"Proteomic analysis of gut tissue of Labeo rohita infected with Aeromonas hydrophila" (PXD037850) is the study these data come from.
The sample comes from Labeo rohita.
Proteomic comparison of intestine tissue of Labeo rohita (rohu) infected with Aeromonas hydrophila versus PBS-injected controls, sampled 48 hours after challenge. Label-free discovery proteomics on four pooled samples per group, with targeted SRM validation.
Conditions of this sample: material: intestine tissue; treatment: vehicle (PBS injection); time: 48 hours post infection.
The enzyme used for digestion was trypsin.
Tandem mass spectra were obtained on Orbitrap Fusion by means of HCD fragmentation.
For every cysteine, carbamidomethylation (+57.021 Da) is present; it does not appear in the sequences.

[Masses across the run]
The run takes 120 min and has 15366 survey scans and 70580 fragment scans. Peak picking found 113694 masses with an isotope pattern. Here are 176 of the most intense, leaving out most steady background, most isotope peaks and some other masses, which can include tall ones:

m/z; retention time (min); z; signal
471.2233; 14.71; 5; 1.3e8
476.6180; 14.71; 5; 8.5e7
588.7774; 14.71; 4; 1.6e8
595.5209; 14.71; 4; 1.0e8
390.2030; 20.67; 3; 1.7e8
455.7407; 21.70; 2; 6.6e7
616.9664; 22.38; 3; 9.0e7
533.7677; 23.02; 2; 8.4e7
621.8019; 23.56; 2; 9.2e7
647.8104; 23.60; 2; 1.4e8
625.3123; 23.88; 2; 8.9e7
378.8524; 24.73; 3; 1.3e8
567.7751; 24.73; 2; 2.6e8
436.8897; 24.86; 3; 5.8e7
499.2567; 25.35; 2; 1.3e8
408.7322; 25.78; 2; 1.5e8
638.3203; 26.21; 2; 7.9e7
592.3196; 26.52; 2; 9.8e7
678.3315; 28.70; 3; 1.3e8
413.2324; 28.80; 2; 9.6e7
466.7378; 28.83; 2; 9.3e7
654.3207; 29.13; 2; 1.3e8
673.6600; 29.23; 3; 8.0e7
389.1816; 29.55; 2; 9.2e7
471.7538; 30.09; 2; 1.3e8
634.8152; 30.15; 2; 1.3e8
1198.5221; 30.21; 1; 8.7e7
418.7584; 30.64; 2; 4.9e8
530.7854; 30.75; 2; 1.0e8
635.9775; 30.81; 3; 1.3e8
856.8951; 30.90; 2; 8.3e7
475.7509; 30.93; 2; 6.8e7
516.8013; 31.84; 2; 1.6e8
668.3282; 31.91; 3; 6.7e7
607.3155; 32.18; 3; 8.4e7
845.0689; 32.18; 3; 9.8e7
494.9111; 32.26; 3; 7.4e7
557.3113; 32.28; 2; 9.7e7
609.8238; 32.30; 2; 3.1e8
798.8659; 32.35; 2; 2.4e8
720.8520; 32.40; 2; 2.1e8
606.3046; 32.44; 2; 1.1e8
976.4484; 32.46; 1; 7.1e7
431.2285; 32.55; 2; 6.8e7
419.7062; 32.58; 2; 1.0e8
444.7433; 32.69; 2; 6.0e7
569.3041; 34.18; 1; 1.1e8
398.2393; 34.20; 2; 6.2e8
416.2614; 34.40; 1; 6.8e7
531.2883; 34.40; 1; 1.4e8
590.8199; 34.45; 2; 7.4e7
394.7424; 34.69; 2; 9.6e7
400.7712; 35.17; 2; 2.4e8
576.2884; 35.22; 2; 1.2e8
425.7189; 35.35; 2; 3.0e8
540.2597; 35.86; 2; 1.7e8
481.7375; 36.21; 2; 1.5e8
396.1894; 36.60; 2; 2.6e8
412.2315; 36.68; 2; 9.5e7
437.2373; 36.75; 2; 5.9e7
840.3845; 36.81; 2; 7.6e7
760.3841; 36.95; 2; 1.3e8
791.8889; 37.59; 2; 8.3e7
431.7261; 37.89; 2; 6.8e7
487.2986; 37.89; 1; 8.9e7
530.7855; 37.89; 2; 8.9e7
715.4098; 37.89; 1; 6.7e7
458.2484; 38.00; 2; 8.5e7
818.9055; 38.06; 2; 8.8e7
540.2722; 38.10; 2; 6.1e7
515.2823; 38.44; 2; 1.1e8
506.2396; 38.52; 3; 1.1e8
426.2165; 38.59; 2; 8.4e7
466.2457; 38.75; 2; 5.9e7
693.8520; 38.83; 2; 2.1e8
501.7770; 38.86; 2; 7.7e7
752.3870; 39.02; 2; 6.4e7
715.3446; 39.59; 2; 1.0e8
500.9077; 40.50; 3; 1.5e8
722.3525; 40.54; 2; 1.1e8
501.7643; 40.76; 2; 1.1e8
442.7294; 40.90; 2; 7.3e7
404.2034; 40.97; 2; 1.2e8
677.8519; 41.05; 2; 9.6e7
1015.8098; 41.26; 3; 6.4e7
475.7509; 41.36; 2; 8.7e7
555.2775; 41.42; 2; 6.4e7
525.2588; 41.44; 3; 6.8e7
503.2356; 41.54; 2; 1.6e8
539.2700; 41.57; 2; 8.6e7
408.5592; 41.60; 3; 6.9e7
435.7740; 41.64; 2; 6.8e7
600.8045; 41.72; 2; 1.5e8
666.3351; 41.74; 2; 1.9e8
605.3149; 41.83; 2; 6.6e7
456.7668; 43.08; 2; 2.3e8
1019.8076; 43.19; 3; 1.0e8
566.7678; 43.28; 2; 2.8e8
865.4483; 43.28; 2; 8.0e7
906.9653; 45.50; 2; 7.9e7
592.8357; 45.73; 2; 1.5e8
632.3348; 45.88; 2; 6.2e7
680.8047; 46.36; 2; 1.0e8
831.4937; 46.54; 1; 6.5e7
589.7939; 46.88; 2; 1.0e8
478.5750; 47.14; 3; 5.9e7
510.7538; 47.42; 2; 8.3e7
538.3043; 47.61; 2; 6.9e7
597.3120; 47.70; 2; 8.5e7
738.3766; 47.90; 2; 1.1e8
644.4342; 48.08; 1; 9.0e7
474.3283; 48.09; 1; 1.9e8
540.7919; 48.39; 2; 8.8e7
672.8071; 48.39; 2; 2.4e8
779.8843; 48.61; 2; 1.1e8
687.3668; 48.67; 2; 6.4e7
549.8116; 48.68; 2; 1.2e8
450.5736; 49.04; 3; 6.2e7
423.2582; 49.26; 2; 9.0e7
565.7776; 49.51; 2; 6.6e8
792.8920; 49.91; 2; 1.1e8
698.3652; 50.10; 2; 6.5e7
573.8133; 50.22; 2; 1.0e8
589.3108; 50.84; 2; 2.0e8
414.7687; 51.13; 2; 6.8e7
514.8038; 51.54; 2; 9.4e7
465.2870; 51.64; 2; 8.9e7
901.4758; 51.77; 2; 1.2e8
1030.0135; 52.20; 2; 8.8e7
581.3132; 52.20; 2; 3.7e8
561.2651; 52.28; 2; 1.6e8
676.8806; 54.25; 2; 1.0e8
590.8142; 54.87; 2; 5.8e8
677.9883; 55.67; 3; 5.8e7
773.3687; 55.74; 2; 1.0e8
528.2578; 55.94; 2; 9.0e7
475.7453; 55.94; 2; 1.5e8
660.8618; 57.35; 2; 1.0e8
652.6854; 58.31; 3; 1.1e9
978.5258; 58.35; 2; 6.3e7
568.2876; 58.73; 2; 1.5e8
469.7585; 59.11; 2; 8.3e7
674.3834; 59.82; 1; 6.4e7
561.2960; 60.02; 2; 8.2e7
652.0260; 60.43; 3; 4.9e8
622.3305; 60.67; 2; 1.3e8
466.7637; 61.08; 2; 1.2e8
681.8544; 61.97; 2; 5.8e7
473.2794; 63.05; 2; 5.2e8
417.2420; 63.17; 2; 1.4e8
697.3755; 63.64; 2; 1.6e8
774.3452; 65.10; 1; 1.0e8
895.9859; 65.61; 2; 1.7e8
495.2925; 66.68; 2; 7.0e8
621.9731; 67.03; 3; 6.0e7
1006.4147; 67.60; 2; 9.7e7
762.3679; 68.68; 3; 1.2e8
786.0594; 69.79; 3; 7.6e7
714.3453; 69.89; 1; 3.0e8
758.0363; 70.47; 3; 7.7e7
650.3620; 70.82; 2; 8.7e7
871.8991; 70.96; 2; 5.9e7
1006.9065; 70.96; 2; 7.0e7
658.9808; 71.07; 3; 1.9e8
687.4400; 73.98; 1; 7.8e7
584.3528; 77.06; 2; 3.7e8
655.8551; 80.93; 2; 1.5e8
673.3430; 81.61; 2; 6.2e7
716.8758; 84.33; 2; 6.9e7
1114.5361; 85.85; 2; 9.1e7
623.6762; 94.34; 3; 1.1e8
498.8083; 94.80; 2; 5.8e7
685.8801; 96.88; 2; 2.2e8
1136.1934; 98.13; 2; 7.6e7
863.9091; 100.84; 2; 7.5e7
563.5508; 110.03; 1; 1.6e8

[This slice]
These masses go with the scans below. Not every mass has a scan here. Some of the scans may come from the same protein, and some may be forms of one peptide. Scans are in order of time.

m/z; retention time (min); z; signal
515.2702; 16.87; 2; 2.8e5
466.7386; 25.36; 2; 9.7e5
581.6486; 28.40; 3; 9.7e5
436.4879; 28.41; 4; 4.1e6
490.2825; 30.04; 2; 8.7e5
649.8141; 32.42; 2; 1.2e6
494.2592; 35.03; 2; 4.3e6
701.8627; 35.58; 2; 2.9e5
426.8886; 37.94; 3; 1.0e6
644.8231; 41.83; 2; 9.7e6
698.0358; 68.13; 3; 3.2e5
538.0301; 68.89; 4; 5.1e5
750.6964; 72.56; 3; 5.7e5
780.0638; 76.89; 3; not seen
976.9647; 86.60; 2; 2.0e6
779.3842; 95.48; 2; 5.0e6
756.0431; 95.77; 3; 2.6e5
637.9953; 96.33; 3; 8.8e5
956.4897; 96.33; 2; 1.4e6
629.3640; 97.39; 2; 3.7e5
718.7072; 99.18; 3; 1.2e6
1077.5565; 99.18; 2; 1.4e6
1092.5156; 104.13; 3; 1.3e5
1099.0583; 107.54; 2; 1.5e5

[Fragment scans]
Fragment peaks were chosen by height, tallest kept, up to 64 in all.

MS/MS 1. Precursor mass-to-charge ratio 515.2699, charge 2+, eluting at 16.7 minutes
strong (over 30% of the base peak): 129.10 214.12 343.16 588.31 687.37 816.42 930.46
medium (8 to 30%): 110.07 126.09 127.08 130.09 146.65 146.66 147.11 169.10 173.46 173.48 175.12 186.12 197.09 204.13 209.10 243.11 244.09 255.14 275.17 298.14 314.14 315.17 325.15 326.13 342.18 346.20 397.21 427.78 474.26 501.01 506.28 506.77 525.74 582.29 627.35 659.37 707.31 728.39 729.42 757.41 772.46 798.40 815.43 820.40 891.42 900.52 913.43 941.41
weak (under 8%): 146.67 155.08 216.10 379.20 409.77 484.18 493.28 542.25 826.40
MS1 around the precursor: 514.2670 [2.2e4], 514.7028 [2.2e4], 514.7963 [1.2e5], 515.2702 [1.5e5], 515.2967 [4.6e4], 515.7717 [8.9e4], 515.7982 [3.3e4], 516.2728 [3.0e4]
Identified fragments: y1-H2O 129.10, y1-NH3 130.09, y1 147.11, a2 186.12, b2-NH3 197.09, y2 204.13, b2 214.12, internal NE-CO 216.10, internal NQ 243.11, internal NE 244.09, y3 275.17, internal NQA 314.14, a3 315.17, b3-H2O 325.15, b3-NH3 326.13, internal VNQ 342.18, b3 343.16, y4 346.20, y5 474.26, y6 588.31, y7 687.37, y8-H2O 798.40, y8 816.42, b8 826.40, y9-NH3 913.43, y9 930.46
Top hit: VNEVNQAAGK (very high, 99%)
From: Spectrin alpha chain, non-erythrocytic 1 (ROHU_029382, A0A498LWN5)

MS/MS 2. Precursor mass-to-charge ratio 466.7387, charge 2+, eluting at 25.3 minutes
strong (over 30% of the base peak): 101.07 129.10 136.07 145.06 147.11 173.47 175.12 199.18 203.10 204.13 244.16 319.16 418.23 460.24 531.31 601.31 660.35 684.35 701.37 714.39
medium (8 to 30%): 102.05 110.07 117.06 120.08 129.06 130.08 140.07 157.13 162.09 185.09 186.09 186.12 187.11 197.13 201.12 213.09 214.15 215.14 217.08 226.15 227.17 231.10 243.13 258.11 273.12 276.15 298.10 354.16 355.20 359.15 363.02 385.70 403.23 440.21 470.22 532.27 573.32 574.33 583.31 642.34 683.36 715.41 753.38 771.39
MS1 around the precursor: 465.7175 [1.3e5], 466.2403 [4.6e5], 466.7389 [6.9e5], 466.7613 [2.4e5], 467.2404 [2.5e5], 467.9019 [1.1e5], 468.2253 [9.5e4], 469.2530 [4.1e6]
Identified fragments: imm(Q) 101.07, imm(E) 102.05, a2 117.06, y1-H2O 129.10, y1-NH3 130.08, b2 145.06, y1 147.11, y2-H2O 186.12, y2-NH3 187.11, y2 204.13, b3 273.12, y3 319.16, y7-H2O++ 385.70, y4 418.23, y5 531.31, y6-H2O 642.34, y6 660.35, y7-NH3 771.39
Top hit: SGQELVDGK (very high, 99%)
From: Spectrin alpha chain, non-erythrocytic 1 (ROHU_029382, A0A498LWN5)

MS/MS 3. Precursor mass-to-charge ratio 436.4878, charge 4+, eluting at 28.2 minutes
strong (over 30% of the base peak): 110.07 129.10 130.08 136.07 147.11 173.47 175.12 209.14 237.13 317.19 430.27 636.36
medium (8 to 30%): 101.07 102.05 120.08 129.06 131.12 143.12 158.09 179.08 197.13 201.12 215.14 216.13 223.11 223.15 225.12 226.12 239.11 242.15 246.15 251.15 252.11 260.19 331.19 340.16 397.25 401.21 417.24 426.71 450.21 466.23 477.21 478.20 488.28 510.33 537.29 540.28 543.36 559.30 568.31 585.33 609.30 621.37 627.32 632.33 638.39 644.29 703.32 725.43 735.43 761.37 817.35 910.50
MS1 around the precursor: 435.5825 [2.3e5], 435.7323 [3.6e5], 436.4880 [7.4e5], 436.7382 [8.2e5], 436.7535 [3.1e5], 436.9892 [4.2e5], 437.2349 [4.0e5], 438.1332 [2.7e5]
Identified fragments: imm(Q) 101.07, imm(H) 110.07, y1-H2O 129.10, y1-NH3 130.08, y1 147.11, b2-NH3 225.12, b2 242.15, y2 260.19, internal PQN 340.16, y3 397.25, internal SQIH 466.23, internal HPQN 477.21, y4 510.33, y10-H2O++ 559.30, y10++ 568.31, y5-NH3 621.37, y5 638.39, y6 725.43, y8 910.50
Top hit: LQQTHPQNASQIHLK (very high, 99%)
From: Spectrin alpha chain, non-erythrocytic 1 (ROHU_029382, A0A498LWN5)

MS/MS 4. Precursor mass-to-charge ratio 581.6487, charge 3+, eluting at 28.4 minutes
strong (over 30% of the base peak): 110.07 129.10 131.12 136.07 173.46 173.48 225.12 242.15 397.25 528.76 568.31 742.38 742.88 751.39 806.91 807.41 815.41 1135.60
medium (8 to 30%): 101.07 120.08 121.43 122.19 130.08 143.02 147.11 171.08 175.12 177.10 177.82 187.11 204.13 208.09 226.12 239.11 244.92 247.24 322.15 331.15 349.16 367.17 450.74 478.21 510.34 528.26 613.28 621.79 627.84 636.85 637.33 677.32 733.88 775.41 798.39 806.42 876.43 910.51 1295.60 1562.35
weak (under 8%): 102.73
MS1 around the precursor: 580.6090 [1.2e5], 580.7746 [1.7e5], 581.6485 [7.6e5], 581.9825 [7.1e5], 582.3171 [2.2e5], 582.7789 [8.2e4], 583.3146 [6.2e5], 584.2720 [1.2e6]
The same neutral mass as scan 3, in a different charge state and at about the same time. The peaks in common include scan 3's b2, y1, y3, y4, y8 and y10++.
Identified fragments: imm(Q) 101.07, imm(H) 110.07, y1-H2O 129.10, y1-NH3 130.08, y1 147.11, b2-NH3 225.12, internal PQ 226.12, internal TH 239.11, b2 242.15, internal QTH-H2O 349.16, internal QTH 367.17, y3 397.25, y4 510.34, y10++ 568.31, y11-H2O++ 627.84, y11++ 636.85, b13++ 742.38, y13-NH3++ 742.88, y13++ 751.39, y14-H2O++ 806.42, y14-NH3++ 806.91, y14-NH3++ M+1 807.41, y14++ 815.41, y8 910.51, y10 1135.60
Top hit: LQQTHPQNASQIHLK (very high, 99%)
From: Spectrin alpha chain, non-erythrocytic 1 (ROHU_029382, A0A498LWN5)

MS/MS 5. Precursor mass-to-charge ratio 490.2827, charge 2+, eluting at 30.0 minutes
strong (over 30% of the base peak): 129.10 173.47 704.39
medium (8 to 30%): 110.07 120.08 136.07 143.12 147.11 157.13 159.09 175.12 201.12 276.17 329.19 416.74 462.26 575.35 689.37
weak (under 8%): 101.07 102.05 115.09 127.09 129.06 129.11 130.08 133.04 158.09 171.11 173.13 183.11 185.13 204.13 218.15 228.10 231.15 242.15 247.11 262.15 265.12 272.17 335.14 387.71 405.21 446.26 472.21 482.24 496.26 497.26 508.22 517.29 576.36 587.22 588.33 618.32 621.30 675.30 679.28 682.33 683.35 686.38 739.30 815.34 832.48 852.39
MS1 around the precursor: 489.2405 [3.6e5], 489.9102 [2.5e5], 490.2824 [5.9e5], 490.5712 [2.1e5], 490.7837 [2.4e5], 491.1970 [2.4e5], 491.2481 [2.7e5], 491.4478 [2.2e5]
Identified fragments: imm(E) 102.05, imm(F) 120.08, imm(R) 129.11, y1-NH3 158.09, y1 175.12, b2 276.17, b3 405.21, y7++ 416.74, y4 462.26, y5 575.35, y6-H2O 686.38, y6 704.39, y7 832.48
Top hit: FKELSTVR (very high, 99%)
From: Spectrin alpha chain, non-erythrocytic 1 (ROHU_029382, A0A498LWN5)

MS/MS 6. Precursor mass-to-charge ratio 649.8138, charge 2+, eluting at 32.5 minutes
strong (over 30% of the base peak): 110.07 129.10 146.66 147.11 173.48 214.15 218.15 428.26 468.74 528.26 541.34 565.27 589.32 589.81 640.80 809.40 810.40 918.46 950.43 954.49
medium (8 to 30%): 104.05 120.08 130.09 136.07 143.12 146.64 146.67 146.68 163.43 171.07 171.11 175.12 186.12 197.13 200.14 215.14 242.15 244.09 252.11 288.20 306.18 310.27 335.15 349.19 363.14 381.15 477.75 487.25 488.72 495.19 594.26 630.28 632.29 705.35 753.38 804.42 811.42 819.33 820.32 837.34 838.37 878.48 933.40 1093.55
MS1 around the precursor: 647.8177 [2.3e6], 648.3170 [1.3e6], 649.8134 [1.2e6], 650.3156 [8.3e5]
Identified fragments: imm(M) 104.05, imm(H) 110.07, y1-H2O 129.10, y1-NH3 130.09, y1 147.11, y2-H2O 200.14, y2 218.15, b2 244.09, y3 349.19, b3-H2O 363.14, b3 381.15, b4 495.19, y9++ 528.26, b5 594.26, prec-H2O++ 640.80, y6 705.35, y7 804.42, b7-H2O 819.33, b7-NH3 820.32, b7 837.34, y8 918.46, b8-NH3 933.40, b8 950.43
Top hit: ENHNVENIMAK (very high, 99%)
From: Spectrin alpha chain, non-erythrocytic 1 (ROHU_029382, A0A498LWN5)

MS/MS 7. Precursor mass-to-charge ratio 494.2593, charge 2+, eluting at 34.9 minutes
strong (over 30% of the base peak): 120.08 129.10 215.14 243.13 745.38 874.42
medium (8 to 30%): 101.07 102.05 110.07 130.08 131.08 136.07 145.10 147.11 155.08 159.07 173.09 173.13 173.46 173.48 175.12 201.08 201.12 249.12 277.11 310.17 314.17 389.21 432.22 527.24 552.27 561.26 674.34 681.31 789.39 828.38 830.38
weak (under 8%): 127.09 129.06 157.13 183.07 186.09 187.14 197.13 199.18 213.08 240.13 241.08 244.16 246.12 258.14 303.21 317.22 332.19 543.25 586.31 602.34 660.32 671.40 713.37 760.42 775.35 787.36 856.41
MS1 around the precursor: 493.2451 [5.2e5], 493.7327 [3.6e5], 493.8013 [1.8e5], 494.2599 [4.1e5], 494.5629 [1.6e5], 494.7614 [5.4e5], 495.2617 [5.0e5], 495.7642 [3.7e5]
Identified fragments: imm(Q) 101.07, imm(E) 102.05, y1 175.12, a2 215.14, b2 243.13, b3 314.17, y3 432.22, y4 561.26, y5 674.34, y6 745.38, y7-H2O 856.41, y7 874.42
Top hit: LEALEQER (very high, 99%)
From: Spectrin alpha chain, non-erythrocytic 1 (ROHU_029382, A0A498LWN5)

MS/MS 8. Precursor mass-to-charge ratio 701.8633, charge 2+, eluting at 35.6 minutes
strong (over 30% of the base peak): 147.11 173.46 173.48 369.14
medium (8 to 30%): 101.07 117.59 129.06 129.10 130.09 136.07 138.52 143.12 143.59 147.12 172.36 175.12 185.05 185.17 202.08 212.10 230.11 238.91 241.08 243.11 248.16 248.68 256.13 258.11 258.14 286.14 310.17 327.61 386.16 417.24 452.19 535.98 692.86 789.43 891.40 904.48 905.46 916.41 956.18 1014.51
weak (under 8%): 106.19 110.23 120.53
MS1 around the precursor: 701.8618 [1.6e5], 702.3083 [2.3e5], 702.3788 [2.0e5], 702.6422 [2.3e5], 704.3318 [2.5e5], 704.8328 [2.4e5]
Identified fragments: a1 101.07, y1-H2O 129.10, y1-NH3 130.09, y1 147.11, a2 230.11, b2-NH3 241.08, y2 248.16, b2 258.11, b3-NH3 369.14, b3 386.16, prec-H2O++ 692.86, y7 789.43, y8 904.48
Top hit: QEQIDNQTVVTK (very high, 99%)
From: Spectrin alpha chain, non-erythrocytic 1 (ROHU_029382, A0A498LWN5)

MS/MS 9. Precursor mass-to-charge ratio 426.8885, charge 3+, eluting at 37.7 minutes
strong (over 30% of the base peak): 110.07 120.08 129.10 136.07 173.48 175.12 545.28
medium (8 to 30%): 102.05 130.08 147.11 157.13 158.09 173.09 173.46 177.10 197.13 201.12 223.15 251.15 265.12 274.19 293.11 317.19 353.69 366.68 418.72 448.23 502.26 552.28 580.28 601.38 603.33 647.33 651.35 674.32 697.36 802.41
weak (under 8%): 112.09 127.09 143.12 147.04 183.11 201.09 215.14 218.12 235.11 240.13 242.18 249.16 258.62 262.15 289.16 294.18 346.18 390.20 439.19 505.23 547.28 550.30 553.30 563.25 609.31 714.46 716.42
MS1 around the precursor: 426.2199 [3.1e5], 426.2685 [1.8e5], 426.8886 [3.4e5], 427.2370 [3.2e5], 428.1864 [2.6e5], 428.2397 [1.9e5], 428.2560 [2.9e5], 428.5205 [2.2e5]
Identified fragments: imm(E) 102.05, imm(R-NH3) 112.09, imm(Y) 136.07, y1-NH3 158.09, y1 175.12, a2 265.12, b2 293.11, y3 317.19, y4 448.23, y5 545.28, y6 674.32, y7 802.41
Top hit: YEALKEPMAAR (very high, 99%)
From: Spectrin alpha chain, non-erythrocytic 1 (ROHU_029382, A0A498LWN5)

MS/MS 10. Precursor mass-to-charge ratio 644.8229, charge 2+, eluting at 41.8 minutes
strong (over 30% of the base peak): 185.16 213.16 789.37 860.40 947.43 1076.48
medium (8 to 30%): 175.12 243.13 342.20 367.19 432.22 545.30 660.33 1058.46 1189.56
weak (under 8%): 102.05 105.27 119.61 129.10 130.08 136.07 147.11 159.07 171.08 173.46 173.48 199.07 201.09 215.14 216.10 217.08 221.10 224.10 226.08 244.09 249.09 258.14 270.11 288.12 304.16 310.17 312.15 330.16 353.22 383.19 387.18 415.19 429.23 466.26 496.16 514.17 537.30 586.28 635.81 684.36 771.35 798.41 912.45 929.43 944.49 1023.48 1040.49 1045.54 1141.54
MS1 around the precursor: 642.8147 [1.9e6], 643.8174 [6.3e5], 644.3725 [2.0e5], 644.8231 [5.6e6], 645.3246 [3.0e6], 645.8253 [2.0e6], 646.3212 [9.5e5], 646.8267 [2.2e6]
Identified fragments: imm(E) 102.05, internal SA 159.07, y1 175.12, a2 185.16, internal ES-H2O 199.07, internal AE 201.09, b2 213.16, internal LE-CO 215.14, internal ES 217.08, internal LE 243.13, internal ESA-H2O 270.11, internal ESA 288.12, y2 304.16, internal LES-H2O 312.15, internal LES 330.16, b3 342.20, y3-NH3 415.19, b4 429.23, y3 432.22, y4 545.30, y10-H2O++ 586.28, prec-H2O++ 635.81, y5 660.33, y6-H2O 771.35, y6 789.37, y7 860.40, y8-H2O 929.43, y8 947.43, y9-H2O 1058.46, y9 1076.48, y10 1189.56
Top hit: VLESAEDIQER (very high, 99%)
From: Spectrin alpha chain, non-erythrocytic 1 (ROHU_029382, A0A498LWN5)

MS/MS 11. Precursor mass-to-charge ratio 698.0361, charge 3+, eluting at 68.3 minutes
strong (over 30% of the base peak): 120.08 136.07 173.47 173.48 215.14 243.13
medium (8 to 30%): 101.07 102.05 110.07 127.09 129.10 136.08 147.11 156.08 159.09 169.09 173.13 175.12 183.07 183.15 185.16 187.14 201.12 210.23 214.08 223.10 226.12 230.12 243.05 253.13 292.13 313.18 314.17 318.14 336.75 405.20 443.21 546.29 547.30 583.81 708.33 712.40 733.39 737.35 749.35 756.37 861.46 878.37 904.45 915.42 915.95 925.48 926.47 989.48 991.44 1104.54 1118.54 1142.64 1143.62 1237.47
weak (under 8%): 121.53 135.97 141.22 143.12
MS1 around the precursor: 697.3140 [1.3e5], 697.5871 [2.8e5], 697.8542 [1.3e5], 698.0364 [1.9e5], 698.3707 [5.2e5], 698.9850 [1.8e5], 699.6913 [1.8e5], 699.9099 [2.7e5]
Identified fragments: imm(Q) 101.07, imm(E) 102.05, imm(H) 110.07, y1-H2O 129.10, y1 147.11, a2 215.14, b2 243.13, b3 314.17, b4 443.21, y5 547.30, y8 861.46, y18++ 925.48, b11 1118.54
Top hit: LEAELGAHEPAIQSVLETGK (high, 90%)
From: Spectrin alpha chain, non-erythrocytic 1 (ROHU_029382, A0A498LWN5)

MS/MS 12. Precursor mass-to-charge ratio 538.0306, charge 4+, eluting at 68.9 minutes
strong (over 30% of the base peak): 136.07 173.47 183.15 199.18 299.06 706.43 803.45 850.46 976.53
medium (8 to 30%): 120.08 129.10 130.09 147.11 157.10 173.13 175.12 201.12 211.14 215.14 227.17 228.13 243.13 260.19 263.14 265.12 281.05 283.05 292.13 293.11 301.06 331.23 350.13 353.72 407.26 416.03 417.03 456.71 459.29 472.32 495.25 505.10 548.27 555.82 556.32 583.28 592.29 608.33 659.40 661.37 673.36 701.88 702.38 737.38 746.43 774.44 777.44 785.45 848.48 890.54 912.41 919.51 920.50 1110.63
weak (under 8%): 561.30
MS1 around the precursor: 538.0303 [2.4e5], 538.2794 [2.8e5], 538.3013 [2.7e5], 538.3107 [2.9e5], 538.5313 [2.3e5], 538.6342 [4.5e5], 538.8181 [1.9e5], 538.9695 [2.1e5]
Identified fragments: y1-H2O 129.10, y1-NH3 130.09, imm(Y) 136.07, y1 147.11, y2 260.19, internal AYG 292.13, y3 331.23, b8++ 456.71, y4 459.29, b11-H2O++ 583.28, b11++ 592.29, y6 659.40, y7 746.43, y8-H2O 785.45, y8 803.45, b8 912.41
Top hit: KHEALMSDLSAYGSSIQALK (high, 90%)
From: Spectrin alpha chain, non-erythrocytic 1 (ROHU_029382, A0A498LWN5)

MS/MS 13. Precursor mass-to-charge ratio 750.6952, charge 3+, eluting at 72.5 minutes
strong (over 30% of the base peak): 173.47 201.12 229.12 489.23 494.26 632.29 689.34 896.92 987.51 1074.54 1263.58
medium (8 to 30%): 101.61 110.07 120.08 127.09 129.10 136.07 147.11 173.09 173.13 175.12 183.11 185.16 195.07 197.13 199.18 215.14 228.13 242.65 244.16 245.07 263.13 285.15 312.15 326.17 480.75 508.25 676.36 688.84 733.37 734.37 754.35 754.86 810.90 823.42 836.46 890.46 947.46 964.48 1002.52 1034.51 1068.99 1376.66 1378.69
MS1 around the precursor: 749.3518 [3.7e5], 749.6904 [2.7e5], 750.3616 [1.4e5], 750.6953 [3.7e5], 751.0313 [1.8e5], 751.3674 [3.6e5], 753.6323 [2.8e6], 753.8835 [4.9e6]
Identified fragments: imm(H) 110.07, imm(F) 120.08, y1 175.12, a2 201.12, b2 229.12, internal GNL 285.15, y8++ 480.75, y11++ 632.29, y6 676.36, y12++ 688.84, y12++ M+1 689.34, y13++ 754.35, y13++ M+1 754.86, y14++ 810.90, y7 823.42, y19++ 1068.99, y11 1263.58, y12 1376.66
Top hit: LDETGNLMISESHFASETIR (very high, 99%)
From: Spectrin alpha chain, non-erythrocytic 1 (ROHU_029382, A0A498LWN5)

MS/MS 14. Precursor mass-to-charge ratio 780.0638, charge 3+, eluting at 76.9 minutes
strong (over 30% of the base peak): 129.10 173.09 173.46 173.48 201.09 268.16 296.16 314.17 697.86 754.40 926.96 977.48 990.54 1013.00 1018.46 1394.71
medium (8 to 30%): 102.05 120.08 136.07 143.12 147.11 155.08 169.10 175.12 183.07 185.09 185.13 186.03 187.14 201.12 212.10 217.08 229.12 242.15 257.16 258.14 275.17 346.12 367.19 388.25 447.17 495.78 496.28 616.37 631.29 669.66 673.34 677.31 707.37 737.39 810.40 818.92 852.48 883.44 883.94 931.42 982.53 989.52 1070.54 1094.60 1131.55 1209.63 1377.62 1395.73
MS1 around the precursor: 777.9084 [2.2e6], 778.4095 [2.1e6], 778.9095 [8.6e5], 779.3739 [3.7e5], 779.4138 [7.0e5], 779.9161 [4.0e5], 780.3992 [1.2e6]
Identified fragments: a1 102.05, y1-H2O 129.10, y1 147.11, a2 173.09, b2-H2O 183.07, internal AI 185.13, b2 201.09, internal DL-CO 201.12, internal SE 217.08, internal DL 229.12, internal LQ 242.15, y2-H2O 257.16, y2-NH3 258.14, y2 275.17, b3-H2O 296.16, b3 314.17, internal SEE 346.12, b4-H2O 367.19, y3 388.25, internal TSEE 447.17, y12++ 697.86, y13++ 754.40, y14-NH3++ 810.40, y14++ 818.92, y7 852.48, y15++ 883.44, y15++ M+1 883.94, y16++ 926.96, y17++ 977.48, y18++ 1013.00, y9 1094.60, y10 1209.63, y12 1394.71
Top hit: EAIATSEELGQDLEHVEVLQK (very high, 99%)
From: Spectrin alpha chain, non-erythrocytic 1 (ROHU_029382, A0A498LWN5)

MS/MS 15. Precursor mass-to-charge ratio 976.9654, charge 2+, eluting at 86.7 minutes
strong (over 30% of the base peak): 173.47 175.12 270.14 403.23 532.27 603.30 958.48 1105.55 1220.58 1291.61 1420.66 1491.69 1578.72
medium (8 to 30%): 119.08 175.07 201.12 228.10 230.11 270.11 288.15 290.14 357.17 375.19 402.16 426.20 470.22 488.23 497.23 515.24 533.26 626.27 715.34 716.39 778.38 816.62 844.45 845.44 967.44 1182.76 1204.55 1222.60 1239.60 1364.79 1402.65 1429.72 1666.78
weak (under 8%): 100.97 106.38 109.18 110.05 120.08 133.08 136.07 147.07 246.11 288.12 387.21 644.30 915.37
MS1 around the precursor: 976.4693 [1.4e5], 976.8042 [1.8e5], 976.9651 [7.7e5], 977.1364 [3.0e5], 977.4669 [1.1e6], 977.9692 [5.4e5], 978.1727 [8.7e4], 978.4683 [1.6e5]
Identified fragments: imm(F) 120.08, a2 147.07, b2 175.07, y1 175.12, internal SL 201.12, internal SSA-H2O 228.10, internal SSA 246.11, b3-H2O 270.14, internal SAE 288.12, b3 288.15, y2 290.14, b4-H2O 357.17, b4 375.19, y3 403.23, b6-H2O 515.24, y4 532.27, y5 603.30, y6 716.39, y7 844.45, y8 958.48, y9 1105.55, y10 1220.58, y11 1291.61, y12-H2O 1402.65, y12 1420.66, y13 1491.69, y14 1578.72
Top hit: SSLSSAEADFNQLAELDR (very high, 99%)
From: Spectrin alpha chain, non-erythrocytic 1 (ROHU_029382, A0A498LWN5)

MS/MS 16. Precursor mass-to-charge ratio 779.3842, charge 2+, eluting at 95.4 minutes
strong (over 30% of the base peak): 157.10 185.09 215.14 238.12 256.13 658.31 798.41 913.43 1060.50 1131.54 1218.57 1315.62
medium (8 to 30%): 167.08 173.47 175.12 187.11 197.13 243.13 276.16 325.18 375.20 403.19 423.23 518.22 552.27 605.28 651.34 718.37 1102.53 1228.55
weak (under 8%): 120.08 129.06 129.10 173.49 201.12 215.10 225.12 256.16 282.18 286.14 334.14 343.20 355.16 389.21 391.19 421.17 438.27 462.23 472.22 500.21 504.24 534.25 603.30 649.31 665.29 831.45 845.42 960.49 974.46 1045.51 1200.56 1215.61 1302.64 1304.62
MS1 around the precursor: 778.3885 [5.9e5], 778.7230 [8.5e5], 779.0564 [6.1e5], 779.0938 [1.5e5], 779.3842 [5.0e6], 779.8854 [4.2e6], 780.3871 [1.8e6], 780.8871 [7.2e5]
Identified fragments: imm(F) 120.08, internal PS-CO 157.10, internal PS-H2O 167.08, y1 175.12, internal PS 185.09, a2 215.14, b2-H2O 225.12, internal PSA-H2O 238.12, b2 243.13, internal PSA 256.13, y2 276.16, internal AFD 334.14, y6-NH3++ 391.19, internal PSAF 403.19, internal SAFD 421.17, y3 423.23, internal PSAFD 518.22, y4 552.27, y11-H2O++ 649.31, y5 651.34, y11++ 658.31, internal PSAFDF 665.29, y6 798.41, y7 913.43, y8 1060.50, y9 1131.54, y10-H2O 1200.56, y10 1218.57, y11 1315.62
Top hit: EIPSAFDFVEFTR (very high, 99%)
From: Spectrin alpha chain, non-erythrocytic 1 (ROHU_029382, A0A498LWN5)
Probable second peptide in the scan: DVASLSSQLQDTQELLAEETR [z=3] - b2 215.10, b3 286.14, y5 605.28, y6 718.37, y7 831.45, y8 960.49, y11 1304.62

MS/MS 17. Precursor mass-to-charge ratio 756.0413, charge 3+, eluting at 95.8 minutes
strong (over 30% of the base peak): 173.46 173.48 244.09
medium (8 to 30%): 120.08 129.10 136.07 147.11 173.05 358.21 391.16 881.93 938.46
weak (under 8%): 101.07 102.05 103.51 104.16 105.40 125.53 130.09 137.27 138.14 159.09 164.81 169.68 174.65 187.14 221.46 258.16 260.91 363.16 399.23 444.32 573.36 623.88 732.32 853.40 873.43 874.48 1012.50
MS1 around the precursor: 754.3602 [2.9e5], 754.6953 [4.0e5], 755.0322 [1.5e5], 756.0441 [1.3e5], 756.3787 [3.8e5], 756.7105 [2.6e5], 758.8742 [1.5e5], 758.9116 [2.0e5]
Identified fragments: imm(E) 102.05, imm(F) 120.08, y1-H2O 129.10, y1-NH3 130.09, y1 147.11, b1 173.05, y3++ 187.14, b2 244.09, a3 363.16, b3 391.16, y4 444.32, y5 573.36, y17-NH3++ 873.43, y8 874.48, y17++ 881.93, y18++ 938.46
Top hit: (carb)-EAFLASDDKGDSLDSVEALIK (low, 40%); other (low, 60%)
From: Spectrin alpha chain, non-erythrocytic 1 (ROHU_029382, A0A498LWN5), if the peptide is right

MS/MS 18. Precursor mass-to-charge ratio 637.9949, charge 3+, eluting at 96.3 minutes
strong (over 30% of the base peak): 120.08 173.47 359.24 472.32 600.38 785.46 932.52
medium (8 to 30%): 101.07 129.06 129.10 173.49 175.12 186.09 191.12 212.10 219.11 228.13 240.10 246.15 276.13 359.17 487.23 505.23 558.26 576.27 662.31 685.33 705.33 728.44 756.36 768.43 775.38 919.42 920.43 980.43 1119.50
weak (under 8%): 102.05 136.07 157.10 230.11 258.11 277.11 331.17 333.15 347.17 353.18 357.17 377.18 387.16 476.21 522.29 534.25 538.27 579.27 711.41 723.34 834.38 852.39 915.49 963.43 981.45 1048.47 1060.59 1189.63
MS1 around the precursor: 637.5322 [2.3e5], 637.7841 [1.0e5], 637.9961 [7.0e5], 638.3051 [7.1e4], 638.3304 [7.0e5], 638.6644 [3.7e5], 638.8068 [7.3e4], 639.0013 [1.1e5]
Identified fragments: a2 101.07, imm(E) 102.05, imm(F) 120.08, b2 129.06, y1 175.12, internal GQ 186.09, internal AF-CO 191.12, b3-H2O 212.10, internal AF 219.11, b3 230.11, internal EQ-H2O 240.10, y2 246.15, internal EQ 258.11, internal FQ 276.13, internal FE 277.11, internal QFG 333.15, internal FQA 347.17, b4-H2O 359.17, y3 359.24, b4 377.18, y4 472.32, internal QAFE 476.21, b5-H2O 487.23, b5 505.23, b6-H2O 558.26, b6 576.27, y5 600.38, b7-H2O 705.33, y6-NH3 711.41, b7 723.34, y6 728.44, y7-NH3 768.43, y7 785.46, b8-H2O 834.38, b8 852.39, y8-NH3 915.49, y8 932.52, b9-NH3 963.43, b9 980.43, y9 1060.59, y10 1189.63
Top hit: AGTFQAFEQFGQQLLAR (very high, 99%)
From: Spectrin alpha chain, non-erythrocytic 1 (ROHU_029382, A0A498LWN5)

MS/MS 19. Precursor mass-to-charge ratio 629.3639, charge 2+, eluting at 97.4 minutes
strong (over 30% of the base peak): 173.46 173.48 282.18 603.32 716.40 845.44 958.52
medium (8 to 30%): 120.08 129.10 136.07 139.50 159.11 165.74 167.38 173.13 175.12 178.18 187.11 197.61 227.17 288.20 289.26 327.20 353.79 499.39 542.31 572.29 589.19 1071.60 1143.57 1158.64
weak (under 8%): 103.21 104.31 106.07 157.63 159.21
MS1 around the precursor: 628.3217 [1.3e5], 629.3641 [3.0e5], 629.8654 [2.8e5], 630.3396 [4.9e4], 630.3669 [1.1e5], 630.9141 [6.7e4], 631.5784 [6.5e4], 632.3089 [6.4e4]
Identified fragments: a2 159.11, y1 175.12, b2 187.11, internal LL 227.17, b3-H2O 282.18, y2 288.20, b5 542.31, y4 603.32, y5 716.40, y6 845.44, y7 958.52, y8 1071.60, y9 1158.64
Top hit: VSLLELWELR (very high, 99%)
From: Spectrin alpha chain, non-erythrocytic 1 (ROHU_029382, A0A498LWN5)

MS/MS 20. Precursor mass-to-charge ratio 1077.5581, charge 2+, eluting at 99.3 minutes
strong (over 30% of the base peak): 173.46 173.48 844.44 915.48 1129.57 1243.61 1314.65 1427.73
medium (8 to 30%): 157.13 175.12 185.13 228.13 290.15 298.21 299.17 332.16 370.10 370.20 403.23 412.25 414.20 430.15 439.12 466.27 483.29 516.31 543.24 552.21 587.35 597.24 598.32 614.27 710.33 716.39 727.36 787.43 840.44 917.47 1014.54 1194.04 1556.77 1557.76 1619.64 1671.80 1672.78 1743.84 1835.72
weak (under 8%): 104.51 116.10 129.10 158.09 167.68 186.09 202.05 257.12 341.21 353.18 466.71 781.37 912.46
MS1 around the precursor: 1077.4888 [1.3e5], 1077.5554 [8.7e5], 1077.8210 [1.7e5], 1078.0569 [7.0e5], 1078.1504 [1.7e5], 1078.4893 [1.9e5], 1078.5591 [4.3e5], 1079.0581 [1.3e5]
Identified fragments: a2 157.13, y1-NH3 158.09, y1 175.12, b2 185.13, internal NA 186.09, internal IN 228.13, y2 290.15, b3 298.21, internal INA 299.17, internal LIN 341.21, y3 403.23, b4 412.25, internal INAD 414.20, internal NADE 430.15, b5-NH3 466.27, b5 483.29, y4 516.31, y5 587.35, b6 598.32, b7-NH3 710.33, y6 716.39, b7 727.36, y7 787.43, b8 840.44, y8 844.44, y9 915.48, y10 1014.54, y11 1129.57, y12 1243.61, y13 1314.65, y14 1427.73, y15 1556.77, y15 M+1 1557.76, y16 1671.80
Top hit: ALINADELANDVAGAEALLDR (very high, 99%)
From: Spectrin alpha chain, non-erythrocytic 1 (ROHU_029382, A0A498LWN5)

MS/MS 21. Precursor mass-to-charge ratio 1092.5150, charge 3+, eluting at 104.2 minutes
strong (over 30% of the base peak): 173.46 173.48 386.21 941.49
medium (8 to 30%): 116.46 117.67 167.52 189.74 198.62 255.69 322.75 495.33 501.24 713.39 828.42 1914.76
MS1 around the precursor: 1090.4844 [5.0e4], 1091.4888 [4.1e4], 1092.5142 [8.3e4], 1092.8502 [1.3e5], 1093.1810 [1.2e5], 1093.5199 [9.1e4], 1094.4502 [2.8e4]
Identified fragments: y3 386.21, y4 501.24, y6 713.39, y7 828.42, y8 941.49
Top hit: SLGYDLPMVEEGEPDPEFESILDIVDPNR (low, 60%); other (low, 40%)
From: Spectrin alpha chain, non-erythrocytic 1 (ROHU_029382, A0A498LWN5), if the peptide is right

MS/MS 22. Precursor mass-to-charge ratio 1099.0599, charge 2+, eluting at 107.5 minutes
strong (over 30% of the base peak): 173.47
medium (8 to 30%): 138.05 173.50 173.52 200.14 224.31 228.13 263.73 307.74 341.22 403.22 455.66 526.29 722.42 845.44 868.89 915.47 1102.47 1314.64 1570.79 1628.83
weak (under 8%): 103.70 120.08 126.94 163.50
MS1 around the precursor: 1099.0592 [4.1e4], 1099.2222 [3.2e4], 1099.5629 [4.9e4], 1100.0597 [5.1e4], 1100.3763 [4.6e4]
Identified fragments: a2 200.14, b2 228.13, b3 341.22, y3 403.22, b5 526.29, y9 915.47, y13 1314.64
Top hit: (carb)-ALINADELANDVAGAEALLDR (low, 40%); other (low, 60%)
From: Spectrin alpha chain, non-erythrocytic 1 (ROHU_029382, A0A498LWN5), if the peptide is right

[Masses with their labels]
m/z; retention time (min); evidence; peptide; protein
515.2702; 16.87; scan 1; VNEVNQAAGK; Spectrin alpha chain, non-erythrocytic 1 (A0A498LWN5)
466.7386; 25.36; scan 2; SGQELVDGK; Spectrin alpha chain, non-erythrocytic 1 (A0A498LWN5)
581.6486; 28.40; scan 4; LQQTHPQNASQIHLK; Spectrin alpha chain, non-erythrocytic 1 (A0A498LWN5)
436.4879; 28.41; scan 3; LQQTHPQNASQIHLK; Spectrin alpha chain, non-erythrocytic 1 (A0A498LWN5)
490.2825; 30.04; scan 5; FKELSTVR; Spectrin alpha chain, non-erythrocytic 1 (A0A498LWN5)
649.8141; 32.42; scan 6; ENHNVENIMAK; Spectrin alpha chain, non-erythrocytic 1 (A0A498LWN5)
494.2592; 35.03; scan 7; LEALEQER; Spectrin alpha chain, non-erythrocytic 1 (A0A498LWN5)
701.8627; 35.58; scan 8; QEQIDNQTVVTK; Spectrin alpha chain, non-erythrocytic 1 (A0A498LWN5)
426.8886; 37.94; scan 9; YEALKEPMAAR; Spectrin alpha chain, non-erythrocytic 1 (A0A498LWN5)
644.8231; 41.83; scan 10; VLESAEDIQER; Spectrin alpha chain, non-erythrocytic 1 (A0A498LWN5)
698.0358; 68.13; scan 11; LEAELGAHEPAIQSVLETGK; Spectrin alpha chain, non-erythrocytic 1 (A0A498LWN5)
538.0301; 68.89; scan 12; KHEALMSDLSAYGSSIQALK; Spectrin alpha chain, non-erythrocytic 1 (A0A498LWN5)
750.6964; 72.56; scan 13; LDETGNLMISESHFASETIR; Spectrin alpha chain, non-erythrocytic 1 (A0A498LWN5)
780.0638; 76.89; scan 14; EAIATSEELGQDLEHVEVLQK; Spectrin alpha chain, non-erythrocytic 1 (A0A498LWN5)
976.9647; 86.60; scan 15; SSLSSAEADFNQLAELDR; Spectrin alpha chain, non-erythrocytic 1 (A0A498LWN5)
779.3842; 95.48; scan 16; EIPSAFDFVEFTR; Spectrin alpha chain, non-erythrocytic 1 (A0A498LWN5)
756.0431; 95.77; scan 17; (carb)-EAFLASDDKGDSLDSVEALIK (only a guess); Spectrin alpha chain, non-erythrocytic 1 (A0A498LWN5), if the peptide is right
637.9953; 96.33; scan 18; AGTFQAFEQFGQQLLAR; Spectrin alpha chain, non-erythrocytic 1 (A0A498LWN5)
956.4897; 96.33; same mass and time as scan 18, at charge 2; AGTFQAFEQFGQQLLAR; Spectrin alpha chain, non-erythrocytic 1 (A0A498LWN5)
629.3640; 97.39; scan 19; VSLLELWELR; Spectrin alpha chain, non-erythrocytic 1 (A0A498LWN5)
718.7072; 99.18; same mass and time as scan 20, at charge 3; ALINADELANDVAGAEALLDR; Spectrin alpha chain, non-erythrocytic 1 (A0A498LWN5)
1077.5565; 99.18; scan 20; ALINADELANDVAGAEALLDR; Spectrin alpha chain, non-erythrocytic 1 (A0A498LWN5)
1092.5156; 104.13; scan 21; SLGYDLPMVEEGEPDPEFESILDIVDPNR (uncertain); Spectrin alpha chain, non-erythrocytic 1 (A0A498LWN5), if the peptide is right
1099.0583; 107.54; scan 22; (carb)-ALINADELANDVAGAEALLDR (only a guess); Spectrin alpha chain, non-erythrocytic 1 (A0A498LWN5), if the peptide is right

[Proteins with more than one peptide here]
- Scans 1, 2, 3, 4, 5, 6, 7, 8, 9, 10, 11, 12, 13, 14, 15, 16, 18, 19 and 20: 18 peptides of Spectrin alpha chain, non-erythrocytic 1 (ROHU_029382, A0A498LWN5). These scans cover residues 8-18, 29-36, 102-121, 169-189, 205-214, 321-335, 382-402, 450-459, 634-642, 766-776, 931-950, 1046-1057, 1356-1372, 1384-1391, 1773-1792, 1904-1914, 2102-2119 and 2413-2425 of its 2430 residues. Scans 17, 21 and 22 may belong here too.